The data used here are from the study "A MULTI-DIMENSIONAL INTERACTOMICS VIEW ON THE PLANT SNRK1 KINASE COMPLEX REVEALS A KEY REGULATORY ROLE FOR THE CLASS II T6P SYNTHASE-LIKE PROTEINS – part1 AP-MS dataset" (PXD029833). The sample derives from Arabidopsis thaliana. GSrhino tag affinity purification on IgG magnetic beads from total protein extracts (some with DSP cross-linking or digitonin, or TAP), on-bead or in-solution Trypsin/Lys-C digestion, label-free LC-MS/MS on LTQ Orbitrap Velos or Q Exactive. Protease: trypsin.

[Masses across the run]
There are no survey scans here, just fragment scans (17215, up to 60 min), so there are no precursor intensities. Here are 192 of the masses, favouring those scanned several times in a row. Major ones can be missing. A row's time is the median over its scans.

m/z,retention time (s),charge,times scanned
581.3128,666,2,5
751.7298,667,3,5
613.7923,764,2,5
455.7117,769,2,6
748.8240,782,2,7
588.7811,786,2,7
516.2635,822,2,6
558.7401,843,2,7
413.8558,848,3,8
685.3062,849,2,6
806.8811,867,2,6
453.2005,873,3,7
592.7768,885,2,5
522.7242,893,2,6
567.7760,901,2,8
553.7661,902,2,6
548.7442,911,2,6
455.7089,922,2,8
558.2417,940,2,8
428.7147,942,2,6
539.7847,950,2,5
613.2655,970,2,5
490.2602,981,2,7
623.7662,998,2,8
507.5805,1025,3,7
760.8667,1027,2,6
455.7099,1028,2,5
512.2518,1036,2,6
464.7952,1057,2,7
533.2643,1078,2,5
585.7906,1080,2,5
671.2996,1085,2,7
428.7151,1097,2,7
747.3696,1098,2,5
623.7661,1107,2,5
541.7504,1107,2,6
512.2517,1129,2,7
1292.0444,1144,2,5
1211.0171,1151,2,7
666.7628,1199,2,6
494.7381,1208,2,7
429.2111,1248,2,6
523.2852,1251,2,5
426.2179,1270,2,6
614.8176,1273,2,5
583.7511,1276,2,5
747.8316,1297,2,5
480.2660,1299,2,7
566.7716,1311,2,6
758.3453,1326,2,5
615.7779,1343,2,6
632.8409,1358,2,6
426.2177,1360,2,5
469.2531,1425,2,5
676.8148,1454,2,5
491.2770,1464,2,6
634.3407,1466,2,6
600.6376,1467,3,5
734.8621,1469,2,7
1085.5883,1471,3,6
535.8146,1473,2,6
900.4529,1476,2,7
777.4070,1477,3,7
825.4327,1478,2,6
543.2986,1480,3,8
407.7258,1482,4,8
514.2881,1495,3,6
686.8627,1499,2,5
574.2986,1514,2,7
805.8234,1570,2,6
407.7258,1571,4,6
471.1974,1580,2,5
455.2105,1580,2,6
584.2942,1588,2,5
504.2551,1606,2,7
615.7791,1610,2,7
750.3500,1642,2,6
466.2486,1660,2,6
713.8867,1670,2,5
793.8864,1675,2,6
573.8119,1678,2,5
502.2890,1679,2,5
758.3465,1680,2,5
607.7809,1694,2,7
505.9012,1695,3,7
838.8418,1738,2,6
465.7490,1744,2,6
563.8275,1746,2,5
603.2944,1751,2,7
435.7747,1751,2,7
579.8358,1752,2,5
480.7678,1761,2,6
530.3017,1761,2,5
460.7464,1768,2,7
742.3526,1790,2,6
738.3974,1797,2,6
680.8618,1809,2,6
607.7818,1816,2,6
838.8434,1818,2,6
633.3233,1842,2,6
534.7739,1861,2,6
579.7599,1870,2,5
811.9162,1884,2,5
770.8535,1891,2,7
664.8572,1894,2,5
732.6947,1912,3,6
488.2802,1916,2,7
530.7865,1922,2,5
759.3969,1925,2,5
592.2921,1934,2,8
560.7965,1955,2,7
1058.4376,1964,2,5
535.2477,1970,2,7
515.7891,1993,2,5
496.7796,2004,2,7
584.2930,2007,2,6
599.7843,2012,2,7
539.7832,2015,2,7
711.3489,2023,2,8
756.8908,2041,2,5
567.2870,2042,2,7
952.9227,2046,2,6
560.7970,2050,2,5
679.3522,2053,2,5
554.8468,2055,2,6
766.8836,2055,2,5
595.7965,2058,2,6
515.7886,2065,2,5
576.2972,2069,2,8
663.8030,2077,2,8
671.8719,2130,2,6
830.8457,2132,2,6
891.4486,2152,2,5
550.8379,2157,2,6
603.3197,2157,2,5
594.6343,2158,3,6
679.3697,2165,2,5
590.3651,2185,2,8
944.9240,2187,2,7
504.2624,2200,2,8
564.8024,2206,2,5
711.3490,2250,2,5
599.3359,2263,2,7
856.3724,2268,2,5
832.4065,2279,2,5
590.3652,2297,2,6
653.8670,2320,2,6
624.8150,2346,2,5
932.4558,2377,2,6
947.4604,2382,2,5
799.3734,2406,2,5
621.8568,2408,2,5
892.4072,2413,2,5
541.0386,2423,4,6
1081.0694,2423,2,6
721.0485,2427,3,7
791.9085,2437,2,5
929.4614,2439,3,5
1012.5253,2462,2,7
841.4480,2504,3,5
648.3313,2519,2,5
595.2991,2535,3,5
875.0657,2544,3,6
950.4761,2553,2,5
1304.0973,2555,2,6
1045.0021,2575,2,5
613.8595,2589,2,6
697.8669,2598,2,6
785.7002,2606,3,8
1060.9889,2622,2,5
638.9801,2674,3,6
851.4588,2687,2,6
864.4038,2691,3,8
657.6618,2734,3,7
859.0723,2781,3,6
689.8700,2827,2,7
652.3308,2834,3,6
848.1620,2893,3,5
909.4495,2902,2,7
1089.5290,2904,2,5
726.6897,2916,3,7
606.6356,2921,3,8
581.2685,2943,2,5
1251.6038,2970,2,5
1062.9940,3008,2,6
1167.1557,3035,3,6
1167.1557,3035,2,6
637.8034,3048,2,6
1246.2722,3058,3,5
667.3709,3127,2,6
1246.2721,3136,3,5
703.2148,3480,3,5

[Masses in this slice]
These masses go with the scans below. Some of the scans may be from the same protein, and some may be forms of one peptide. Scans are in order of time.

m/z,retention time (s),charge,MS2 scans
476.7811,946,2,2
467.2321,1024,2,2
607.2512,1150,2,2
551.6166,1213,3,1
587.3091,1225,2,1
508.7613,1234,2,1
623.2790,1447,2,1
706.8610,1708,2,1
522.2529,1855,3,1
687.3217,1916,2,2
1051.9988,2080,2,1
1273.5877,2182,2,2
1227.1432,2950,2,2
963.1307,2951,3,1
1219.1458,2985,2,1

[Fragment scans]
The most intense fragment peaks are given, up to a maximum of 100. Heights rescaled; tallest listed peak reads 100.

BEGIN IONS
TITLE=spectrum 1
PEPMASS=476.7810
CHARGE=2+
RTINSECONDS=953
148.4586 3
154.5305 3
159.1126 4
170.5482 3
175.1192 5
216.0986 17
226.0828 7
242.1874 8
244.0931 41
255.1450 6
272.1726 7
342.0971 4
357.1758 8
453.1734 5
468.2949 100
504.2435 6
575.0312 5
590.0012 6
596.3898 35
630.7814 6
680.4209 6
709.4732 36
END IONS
Proposed peptide: NELKPVPR
Reliability: very strong
Source protein: DUF3700 domain-containing protein (At5g43830, A0A178U6D3)
Peak labels: {"y1+": 175.1192, "a2+": 216.0986, "b2-H2O+": 226.0828, "int LK": 242.1874, "b2+": 244.0931, "y2-NH3+": 255.1450, "y2+": 272.1726, "b3+": 357.1758, "y4+": 468.2949, "y5+": 596.3898, "y6+": 709.4732}

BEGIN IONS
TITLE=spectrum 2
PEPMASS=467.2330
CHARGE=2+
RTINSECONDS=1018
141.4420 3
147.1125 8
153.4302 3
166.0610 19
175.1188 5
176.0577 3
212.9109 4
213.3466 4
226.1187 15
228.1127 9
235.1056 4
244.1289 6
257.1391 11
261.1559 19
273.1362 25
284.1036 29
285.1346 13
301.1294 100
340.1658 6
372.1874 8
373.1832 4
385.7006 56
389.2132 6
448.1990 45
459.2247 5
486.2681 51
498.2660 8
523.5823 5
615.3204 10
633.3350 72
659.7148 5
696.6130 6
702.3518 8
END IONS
Proposed peptide: YHFPQNK
Reliability: very strong
Source protein: SUPPRESSOR-OF-WHITE-APRICOT/SURP RNA-binding domain containing protein 1 (SWAP1, O49570)
Peak labels: {"y1+": 147.1125, "int PQ": 226.1187, "y2-NH3+": 244.1289, "int HF-CO": 257.1391, "y2+": 261.1559, "a2+": 273.1362, "int HF": 285.1346, "b2+": 301.1294, "y3-NH3+": 372.1874, "y6++": 385.7006, "y3+": 389.2132, "b3+": 448.1990, "y4+": 486.2681, "y5+": 633.3350}

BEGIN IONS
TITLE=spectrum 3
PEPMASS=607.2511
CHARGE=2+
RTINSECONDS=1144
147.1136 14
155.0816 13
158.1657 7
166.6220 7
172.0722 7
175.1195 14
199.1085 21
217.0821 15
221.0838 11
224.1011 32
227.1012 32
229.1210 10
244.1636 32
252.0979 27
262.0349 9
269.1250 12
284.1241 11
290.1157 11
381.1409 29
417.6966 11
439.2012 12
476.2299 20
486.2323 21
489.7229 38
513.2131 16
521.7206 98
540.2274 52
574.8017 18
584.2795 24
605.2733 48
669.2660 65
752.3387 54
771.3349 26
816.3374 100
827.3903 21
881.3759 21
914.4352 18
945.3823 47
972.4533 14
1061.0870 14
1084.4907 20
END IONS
Proposed peptide: NGPEFEAM[Oxidation]M[Oxidation]R
Reliability: very strong
Source protein: SUPPRESSOR-OF-WHITE-APRICOT/SURP RNA-binding domain containing protein 1 (SWAP1, O49570)
Peak labels: {"int GP": 155.0816, "b2+": 172.0722, "y1+": 175.1195, "int PE-CO": 199.1085, "int PE": 227.1012, "b3-NH3+": 252.0979, "b3+": 269.1250, "int GPE": 284.1241, "b4-NH3+": 381.1409, "y4-CH4SO+": 476.2299, "y8-CH4SO++": 489.7229, "y8-NH3++": 513.2131, "y8++": 521.7206, "y4+": 540.2274, "y5-CH4SO+": 605.2733, "y5+": 669.2660, "y6-CH4SO+": 752.3387, "y6+": 816.3374, "y7+": 945.3823}

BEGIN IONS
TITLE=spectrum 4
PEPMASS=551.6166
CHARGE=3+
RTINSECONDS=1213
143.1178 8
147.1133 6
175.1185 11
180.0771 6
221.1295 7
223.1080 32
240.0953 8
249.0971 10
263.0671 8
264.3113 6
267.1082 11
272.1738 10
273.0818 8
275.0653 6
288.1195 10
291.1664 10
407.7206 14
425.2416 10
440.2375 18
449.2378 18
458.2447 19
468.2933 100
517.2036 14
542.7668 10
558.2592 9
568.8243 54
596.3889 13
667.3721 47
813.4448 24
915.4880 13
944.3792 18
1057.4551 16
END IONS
Against scan 1, this peptide measures about 700.28 Da heavier. The peaks in common include that scan's y1+, y2+, y4+ and y5+. Shifted by that mass: that scan's b2+ to 944.3792 (b8+ here), b3+ to 1057.4551 (b9+ here).
Proposed peptide: SYEHPSNELKPVPR
Reliability: strong
Source protein: a variant or close relative of DUF3700 domain-containing protein (At5g43830, A0A178U6D3)
Peak labels: {"y1+": 175.1185, "a2+": 223.1080, "int EH-H2O": 249.0971, "int EH": 267.1082, "y2+": 272.1738, "y11+++": 425.2416, "y4+": 468.2933, "b4+": 517.2036, "y10++": 568.8243, "y5+": 596.3889, "b8+": 944.3792, "b9+": 1057.4551}

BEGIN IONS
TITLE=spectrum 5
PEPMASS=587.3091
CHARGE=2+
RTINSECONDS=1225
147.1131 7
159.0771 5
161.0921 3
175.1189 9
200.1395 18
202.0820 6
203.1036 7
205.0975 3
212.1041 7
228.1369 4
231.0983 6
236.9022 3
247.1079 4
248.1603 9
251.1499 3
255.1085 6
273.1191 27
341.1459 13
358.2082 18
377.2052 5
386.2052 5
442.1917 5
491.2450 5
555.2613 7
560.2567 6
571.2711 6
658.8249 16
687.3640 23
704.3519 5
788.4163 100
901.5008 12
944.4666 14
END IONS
Proposed peptide: ASNITVPNETK
Reliability: very strong
Source protein: GBF-interacting protein 1-like (GIP1L, A4FVR1)
Peak labels: {"y1+": 147.1131, "b2+": 159.0771, "int NI-CO": 200.1395, "int SN": 202.0820, "int ET-CO": 203.1036, "int PN": 212.1041, "int NI": 228.1369, "int ET": 231.0983, "y2+": 248.1603, "b3-H2O+": 255.1085, "b3+": 273.1191, "int PNE": 341.1459, "a4+": 358.2082, "y3+": 377.2052, "b4+": 386.2052, "int PNET": 442.1917, "y4+": 491.2450, "y5-NH3+": 571.2711, "y6+": 687.3640, "y7+": 788.4163, "y8+": 901.5008}

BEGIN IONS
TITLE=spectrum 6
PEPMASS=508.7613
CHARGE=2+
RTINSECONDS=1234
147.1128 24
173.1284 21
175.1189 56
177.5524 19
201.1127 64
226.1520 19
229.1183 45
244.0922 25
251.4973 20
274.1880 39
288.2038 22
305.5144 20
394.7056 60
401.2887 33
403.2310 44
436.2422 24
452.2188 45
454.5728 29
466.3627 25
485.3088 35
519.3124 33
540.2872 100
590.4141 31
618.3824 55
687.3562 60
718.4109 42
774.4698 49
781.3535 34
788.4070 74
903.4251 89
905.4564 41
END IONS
Proposed peptide: LDTFHEVR
Reliability: very strong
Source protein: GBF-interacting protein 1-like (GIP1L, A4FVR1) (or a close relative)
Peak labels: {"y1+": 175.1189, "b2+": 229.1183, "y2+": 274.1880, "y6++": 394.7056, "y3+": 403.2310, "y7++": 452.2188, "y4+": 540.2872, "y5+": 687.3562, "y6+": 788.4070, "y7+": 903.4251}

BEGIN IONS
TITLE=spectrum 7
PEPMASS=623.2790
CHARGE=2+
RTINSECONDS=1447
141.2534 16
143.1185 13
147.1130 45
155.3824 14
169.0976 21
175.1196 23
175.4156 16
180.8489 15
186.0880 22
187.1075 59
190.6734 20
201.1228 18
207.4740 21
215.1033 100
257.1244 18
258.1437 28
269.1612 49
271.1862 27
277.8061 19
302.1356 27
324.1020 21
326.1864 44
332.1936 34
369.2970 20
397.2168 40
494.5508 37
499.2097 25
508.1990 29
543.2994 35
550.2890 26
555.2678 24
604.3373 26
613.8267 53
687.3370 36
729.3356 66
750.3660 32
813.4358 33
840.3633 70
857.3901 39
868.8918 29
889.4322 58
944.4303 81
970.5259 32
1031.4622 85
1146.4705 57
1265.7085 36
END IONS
Proposed peptide: VDSSQNW[Dioxidation]AGHI
Reliability: strong
Source protein: DUF3700 domain-containing protein (At5g43830, A0A178U6D3)
Peak labels: {"a2+": 187.1075, "b2+": 215.1033, "y2+": 269.1612, "b3+": 302.1356, "y3+": 326.1864, "y4+": 397.2168, "b5-H2O+": 499.2097, "y6+": 729.3356, "y7-NH3+": 840.3633, "y7+": 857.3901, "y8+": 944.4303, "y9+": 1031.4622, "y10+": 1146.4705}

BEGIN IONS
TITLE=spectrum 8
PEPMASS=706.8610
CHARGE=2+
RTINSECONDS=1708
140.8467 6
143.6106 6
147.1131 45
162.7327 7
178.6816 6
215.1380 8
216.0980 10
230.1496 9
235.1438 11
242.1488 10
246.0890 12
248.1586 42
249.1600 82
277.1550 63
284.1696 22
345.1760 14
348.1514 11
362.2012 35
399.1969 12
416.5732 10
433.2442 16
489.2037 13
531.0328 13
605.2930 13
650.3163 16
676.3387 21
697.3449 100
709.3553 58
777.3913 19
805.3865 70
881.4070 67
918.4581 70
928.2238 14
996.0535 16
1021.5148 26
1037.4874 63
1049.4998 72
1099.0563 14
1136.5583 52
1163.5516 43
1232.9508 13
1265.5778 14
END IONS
Proposed peptide: LYVGVGDPNVDHK
Reliability: very strong
Source protein: Endoglucanase 9 (CEL3, Q9C9H5)
Peak labels: {"y1+": 147.1131, "a2+": 249.1600, "b2+": 277.1550, "y2+": 284.1696, "y3+": 399.1969, "b4+": 433.2442, "y12++": 650.3163, "y6+": 709.3553, "y8+": 881.4070, "y10+": 1037.4874, "y11+": 1136.5583}

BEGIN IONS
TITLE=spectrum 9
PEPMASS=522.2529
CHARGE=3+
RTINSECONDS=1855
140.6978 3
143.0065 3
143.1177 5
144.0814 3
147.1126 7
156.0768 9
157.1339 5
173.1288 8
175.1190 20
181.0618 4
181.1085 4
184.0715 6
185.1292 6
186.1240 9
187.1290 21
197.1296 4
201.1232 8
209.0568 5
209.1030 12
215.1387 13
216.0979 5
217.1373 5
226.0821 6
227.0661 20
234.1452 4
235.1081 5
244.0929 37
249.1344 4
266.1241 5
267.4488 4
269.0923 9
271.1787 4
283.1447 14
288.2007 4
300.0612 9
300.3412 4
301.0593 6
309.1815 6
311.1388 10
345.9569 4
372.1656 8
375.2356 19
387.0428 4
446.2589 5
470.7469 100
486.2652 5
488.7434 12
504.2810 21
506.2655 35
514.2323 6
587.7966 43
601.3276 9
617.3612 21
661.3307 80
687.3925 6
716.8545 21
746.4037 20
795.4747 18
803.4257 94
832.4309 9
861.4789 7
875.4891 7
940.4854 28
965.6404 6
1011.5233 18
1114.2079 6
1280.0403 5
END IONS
Proposed peptide: DQFYAHGEIESIR
Reliability: very strong
Source protein: Zinc finger CCCH domain-containing protein 4 (At1g07360, Q9LNV5) (or a close relative)
Peak labels: {"int SI-CO": 173.1288, "y1+": 175.1190, "int AH-CO": 181.1085, "int SI": 201.1232, "int AH": 209.1030, "a2+": 216.0979, "b2-H2O+": 226.0821, "b2-NH3+": 227.0661, "int YA": 235.1081, "b2+": 244.0929, "int AHG": 266.1241, "y2-NH3+": 271.1787, "int FY-CO": 283.1447, "y2+": 288.2007, "y5++": 309.1815, "int FY": 311.1388, "int YAH": 372.1656, "y3+": 375.2356, "y8++": 470.7469, "y4-H2O+": 486.2652, "y4+": 504.2810, "y9++": 506.2655, "y10++": 587.7966, "y5+": 617.3612, "y11++": 661.3307, "y6+": 746.4037, "y7+": 803.4257, "y8+": 940.4854, "y9+": 1011.5233}

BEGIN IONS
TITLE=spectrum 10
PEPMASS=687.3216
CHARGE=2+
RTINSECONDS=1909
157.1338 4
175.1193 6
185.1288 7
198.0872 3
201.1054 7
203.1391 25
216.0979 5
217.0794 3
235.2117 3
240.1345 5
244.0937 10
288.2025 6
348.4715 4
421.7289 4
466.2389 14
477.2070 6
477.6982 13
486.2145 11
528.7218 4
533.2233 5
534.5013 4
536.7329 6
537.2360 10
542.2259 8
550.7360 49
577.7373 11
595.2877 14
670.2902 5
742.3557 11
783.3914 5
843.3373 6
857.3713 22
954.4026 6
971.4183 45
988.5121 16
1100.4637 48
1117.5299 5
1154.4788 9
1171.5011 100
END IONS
Proposed peptide: TNLHEFDNEALA
Reliability: very strong
Source protein: SUPPRESSOR-OF-WHITE-APRICOT/SURP RNA-binding domain containing protein 1 (SWAP1, O49570)
Peak labels: {"y2-H2O+": 185.1288, "b2-H2O+": 198.0872, "y2+": 203.1391, "b2+": 216.0979, "int NE": 244.0937, "b4+": 466.2389, "b8-H2O++": 477.2070, "b8-NH3++": 477.6982, "b8++": 486.2145, "b9-NH3++": 542.2259, "b9++": 550.7360, "b10-NH3++": 577.7373, "b5+": 595.2877, "b6+": 742.3557, "b7+": 857.3713, "b8-NH3+": 954.4026, "b8+": 971.4183, "b9+": 1100.4637, "b10-NH3+": 1154.4788, "b10+": 1171.5011}

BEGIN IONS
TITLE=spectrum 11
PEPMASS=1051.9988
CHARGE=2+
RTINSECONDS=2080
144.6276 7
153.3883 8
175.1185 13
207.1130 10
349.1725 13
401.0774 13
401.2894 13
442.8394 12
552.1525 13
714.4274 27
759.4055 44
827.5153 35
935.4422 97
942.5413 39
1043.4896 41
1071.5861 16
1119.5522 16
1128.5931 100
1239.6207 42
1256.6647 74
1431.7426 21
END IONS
Proposed peptide: SENSDNSLQGEDINAQILR
Reliability: strong
Source protein: Protein DEFECTIVE IN MERISTEM SILENCING 3 (DMS3, Q94A79)
Peak labels: {"y1+": 175.1185, "y3+": 401.2894, "y6+": 714.4274, "y7+": 827.5153, "y8+": 942.5413, "precursor-NH3++": 1043.4896, "y9+": 1071.5861, "y10+": 1128.5931, "y11+": 1256.6647}

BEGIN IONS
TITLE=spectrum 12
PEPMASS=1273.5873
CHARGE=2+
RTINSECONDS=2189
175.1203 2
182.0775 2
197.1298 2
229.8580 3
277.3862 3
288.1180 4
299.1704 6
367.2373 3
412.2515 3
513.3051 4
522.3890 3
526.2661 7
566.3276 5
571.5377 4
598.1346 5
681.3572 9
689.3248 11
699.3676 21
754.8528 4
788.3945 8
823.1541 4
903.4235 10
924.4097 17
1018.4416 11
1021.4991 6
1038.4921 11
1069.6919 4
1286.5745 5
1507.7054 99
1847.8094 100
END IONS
Proposed peptide: LGLGATADPNEPTQYDDVYTSYR
Reliability: strong
Source protein: SUPPRESSOR-OF-WHITE-APRICOT/SURP RNA-binding domain containing protein 1 (SWAP1, O49570)
Peak labels: {"y1+": 175.1203, "int TAD": 288.1180, "int GLGA": 299.1704, "b5+": 412.2515, "b6+": 513.3051, "y4+": 526.2661, "b7-H2O+": 566.3276, "b8-H2O+": 681.3572, "y5+": 689.3248, "b8+": 699.3676, "y6+": 788.3945, "y7+": 903.4235, "y15++": 924.4097, "y8+": 1018.4416, "b11-H2O+": 1021.4991, "y15+": 1847.8094}

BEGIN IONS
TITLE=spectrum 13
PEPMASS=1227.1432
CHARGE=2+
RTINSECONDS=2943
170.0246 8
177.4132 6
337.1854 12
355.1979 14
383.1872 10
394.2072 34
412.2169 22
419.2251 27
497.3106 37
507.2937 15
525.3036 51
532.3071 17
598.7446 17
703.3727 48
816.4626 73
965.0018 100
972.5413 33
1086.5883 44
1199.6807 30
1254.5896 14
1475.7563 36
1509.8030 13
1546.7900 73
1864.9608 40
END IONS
Proposed peptide: GLSGPLPADVAM[Oxidation]ELNGVLGNLNGTK
Reliability: strong
Source protein: SUPPRESSOR-OF-WHITE-APRICOT/SURP RNA-binding domain containing protein 1 (SWAP1, O49570)
Peak labels: {"int LSGP": 355.1979, "b5-H2O+": 394.2072, "b5+": 412.2169, "y4+": 419.2251, "a6+": 497.3106, "b6-H2O+": 507.2937, "b6+": 525.3036, "y5+": 532.3071, "y7+": 703.3727, "y8+": 816.4626, "y19++": 965.0018, "y10+": 972.5413, "y11+": 1086.5883, "y12+": 1199.6807, "b13+": 1254.5896, "y14+": 1475.7563, "y15+": 1546.7900}

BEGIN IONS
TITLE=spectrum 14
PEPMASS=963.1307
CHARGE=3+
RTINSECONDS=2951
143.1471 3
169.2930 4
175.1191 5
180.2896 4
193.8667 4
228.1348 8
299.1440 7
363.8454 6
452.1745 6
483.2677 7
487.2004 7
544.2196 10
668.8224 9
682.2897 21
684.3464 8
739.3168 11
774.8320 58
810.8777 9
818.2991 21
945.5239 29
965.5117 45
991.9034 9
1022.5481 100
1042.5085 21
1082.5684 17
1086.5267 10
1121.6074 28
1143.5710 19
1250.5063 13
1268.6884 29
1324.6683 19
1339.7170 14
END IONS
Proposed peptide: DDYSHAEPATYINAAFVGPLAYFAAGR
Reliability: strong
Source protein: Endoglucanase 9 (CEL3, Q9C9H5)
Peak labels: {"y1+": 175.1191, "int IN": 228.1348, "y9++": 483.2677, "b10++": 544.2196, "b12++": 682.2897, "y6+": 684.3464, "b13++": 739.3168, "b14++": 774.8320, "b7+": 818.2991, "y9+": 965.5117, "y10+": 1022.5481, "y11+": 1121.6074, "b11+": 1250.5063, "y12+": 1268.6884, "y13+": 1339.7170}

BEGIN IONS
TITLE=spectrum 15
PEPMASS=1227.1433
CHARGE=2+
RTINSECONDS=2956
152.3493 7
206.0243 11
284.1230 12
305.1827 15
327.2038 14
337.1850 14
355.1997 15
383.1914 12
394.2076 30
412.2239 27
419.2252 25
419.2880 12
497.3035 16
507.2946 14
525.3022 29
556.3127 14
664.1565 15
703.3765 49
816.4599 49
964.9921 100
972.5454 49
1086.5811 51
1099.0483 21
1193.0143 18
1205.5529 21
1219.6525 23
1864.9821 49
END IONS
The same precursor as scan 13 and at about the same time. Recurring here: scan 13's b5+, b6+, y4+, y7+, y8+, y10+, y11+ and y19++.
Proposed peptide: GLSGPLPADVAM[Oxidation]ELNGVLGNLNGTK
Reliability: strong
Source protein: SUPPRESSOR-OF-WHITE-APRICOT/SURP RNA-binding domain containing protein 1 (SWAP1, O49570)
Peak labels: {"int PAD": 284.1230, "y3+": 305.1827, "int GVLG": 327.2038, "int LSGP": 355.1997, "int PADV": 383.1914, "b5-H2O+": 394.2076, "b5+": 412.2239, "y4+": 419.2252, "b6-H2O+": 507.2946, "b6+": 525.3022, "y7+": 703.3765, "y8+": 816.4599, "y19++": 964.9921, "y10+": 972.5454, "y11+": 1086.5811, "y19-CH4SO+": 1864.9821}

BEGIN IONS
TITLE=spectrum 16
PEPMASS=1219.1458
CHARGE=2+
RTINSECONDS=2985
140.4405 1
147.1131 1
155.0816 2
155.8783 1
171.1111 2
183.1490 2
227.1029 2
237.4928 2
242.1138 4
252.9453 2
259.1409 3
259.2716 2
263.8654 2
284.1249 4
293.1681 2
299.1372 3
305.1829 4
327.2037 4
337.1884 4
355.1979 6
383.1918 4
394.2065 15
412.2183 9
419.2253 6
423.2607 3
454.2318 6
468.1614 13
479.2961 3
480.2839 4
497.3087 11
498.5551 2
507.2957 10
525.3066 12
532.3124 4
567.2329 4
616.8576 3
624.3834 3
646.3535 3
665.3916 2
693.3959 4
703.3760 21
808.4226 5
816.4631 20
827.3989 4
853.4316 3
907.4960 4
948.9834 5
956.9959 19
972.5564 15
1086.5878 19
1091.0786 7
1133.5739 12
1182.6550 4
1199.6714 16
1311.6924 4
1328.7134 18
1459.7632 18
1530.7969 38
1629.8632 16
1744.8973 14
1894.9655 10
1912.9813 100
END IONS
Against scan 13, the neutral mass is about 15.99 Da lighter. Recurring here: that scan's b6+, y4+, y5+, y7+, y8+, y10+, y11+ and y12+. Shifted by that mass, divided by the ion's charge: scan 13's y14+ to 1459.7632, y15+ to 1530.7969, y19++ to 956.9959.
Proposed peptide: GLSGPLPADVAMELNGVLGNLNGTK
Reliability: very strong
Source protein: SUPPRESSOR-OF-WHITE-APRICOT/SURP RNA-binding domain containing protein 1 (SWAP1, O49570)
Peak labels: {"y1+": 147.1131, "int GP": 155.0816, "b2+": 171.1111, "int SGP": 242.1138, "int PAD": 284.1249, "y3+": 305.1829, "int GVLG": 327.2037, "int LSGP": 355.1979, "int PADV": 383.1918, "b5-H2O+": 394.2065, "b5+": 412.2183, "y4+": 419.2253, "int PADVA": 454.2318, "a6+": 497.3087, "b6-H2O+": 507.2957, "b6+": 525.3066, "y5+": 532.3124, "y6+": 646.3535, "b8+": 693.3959, "y7+": 703.3760, "b9+": 808.4226, "y8+": 816.4631, "b10+": 907.4960, "y19++": 956.9959, "y10+": 972.5564, "y11+": 1086.5878, "y12-NH3+": 1182.6550, "y12+": 1199.6714, "y13-NH3+": 1311.6924, "y13+": 1328.7134, "y14+": 1459.7632, "y15+": 1530.7969, "y16+": 1629.8632, "y17+": 1744.8973, "y19-H2O+": 1894.9655, "y19+": 1912.9813}

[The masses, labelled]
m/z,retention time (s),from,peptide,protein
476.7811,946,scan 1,NELKPVPR,DUF3700 domain-containing protein (A0A178U6D3)
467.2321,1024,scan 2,YHFPQNK,SWAP1
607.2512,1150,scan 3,NGPEFEAM[Oxidation]M[Oxidation]R,SWAP1
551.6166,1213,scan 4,SYEHPSNELKPVPR,a variant or close relative of DUF3700 domain-containing protein (A0A178U6D3)
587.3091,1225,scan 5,ASNITVPNETK,GIP1L
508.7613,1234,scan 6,LDTFHEVR,GIP1L (or a close relative)
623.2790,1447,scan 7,VDSSQNW[Dioxidation]AGHI,DUF3700 domain-containing protein (A0A178U6D3)
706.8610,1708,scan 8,LYVGVGDPNVDHK,CEL3
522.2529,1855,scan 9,DQFYAHGEIESIR,At1g07360 (or a close relative)
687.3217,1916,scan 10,TNLHEFDNEALA,SWAP1
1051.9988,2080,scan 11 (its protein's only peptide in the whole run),SENSDNSLQGEDINAQILR,DMS3 (rests on one peptide)
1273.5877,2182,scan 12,LGLGATADPNEPTQYDDVYTSYR,SWAP1
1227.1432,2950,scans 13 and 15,GLSGPLPADVAM[Oxidation]ELNGVLGNLNGTK,SWAP1
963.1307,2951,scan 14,DDYSHAEPATYINAAFVGPLAYFAAGR,CEL3
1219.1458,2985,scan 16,GLSGPLPADVAMELNGVLGNLNGTK,SWAP1

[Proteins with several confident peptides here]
- Scans 1, 4 and 7: 3 peptides of DUF3700 domain-containing protein (At5g43830, A0A178U6D3) or of its close relatives.
- Scans 2, 3, 10, 12, 13, 15 and 16: 5 peptides of SUPPRESSOR-OF-WHITE-APRICOT/SURP RNA-binding domain containing protein 1 (SWAP1, O49570). These scans cover residues 140-149, 262-286, 342-353, 366-372 and 610-632 of its 650 residues.
- Scans 5 and 6: 2 peptides of GBF-interacting protein 1-like (GIP1L, A4FVR1). These scans cover residues 58-65 and 128-138 of its 575 residues. 1 of the peptides could also come from a close relative.
- Scans 8 and 14: 2 peptides of Endoglucanase 9 (CEL3, Q9C9H5). These scans cover residues 132-144 and 456-482 of its 484 residues.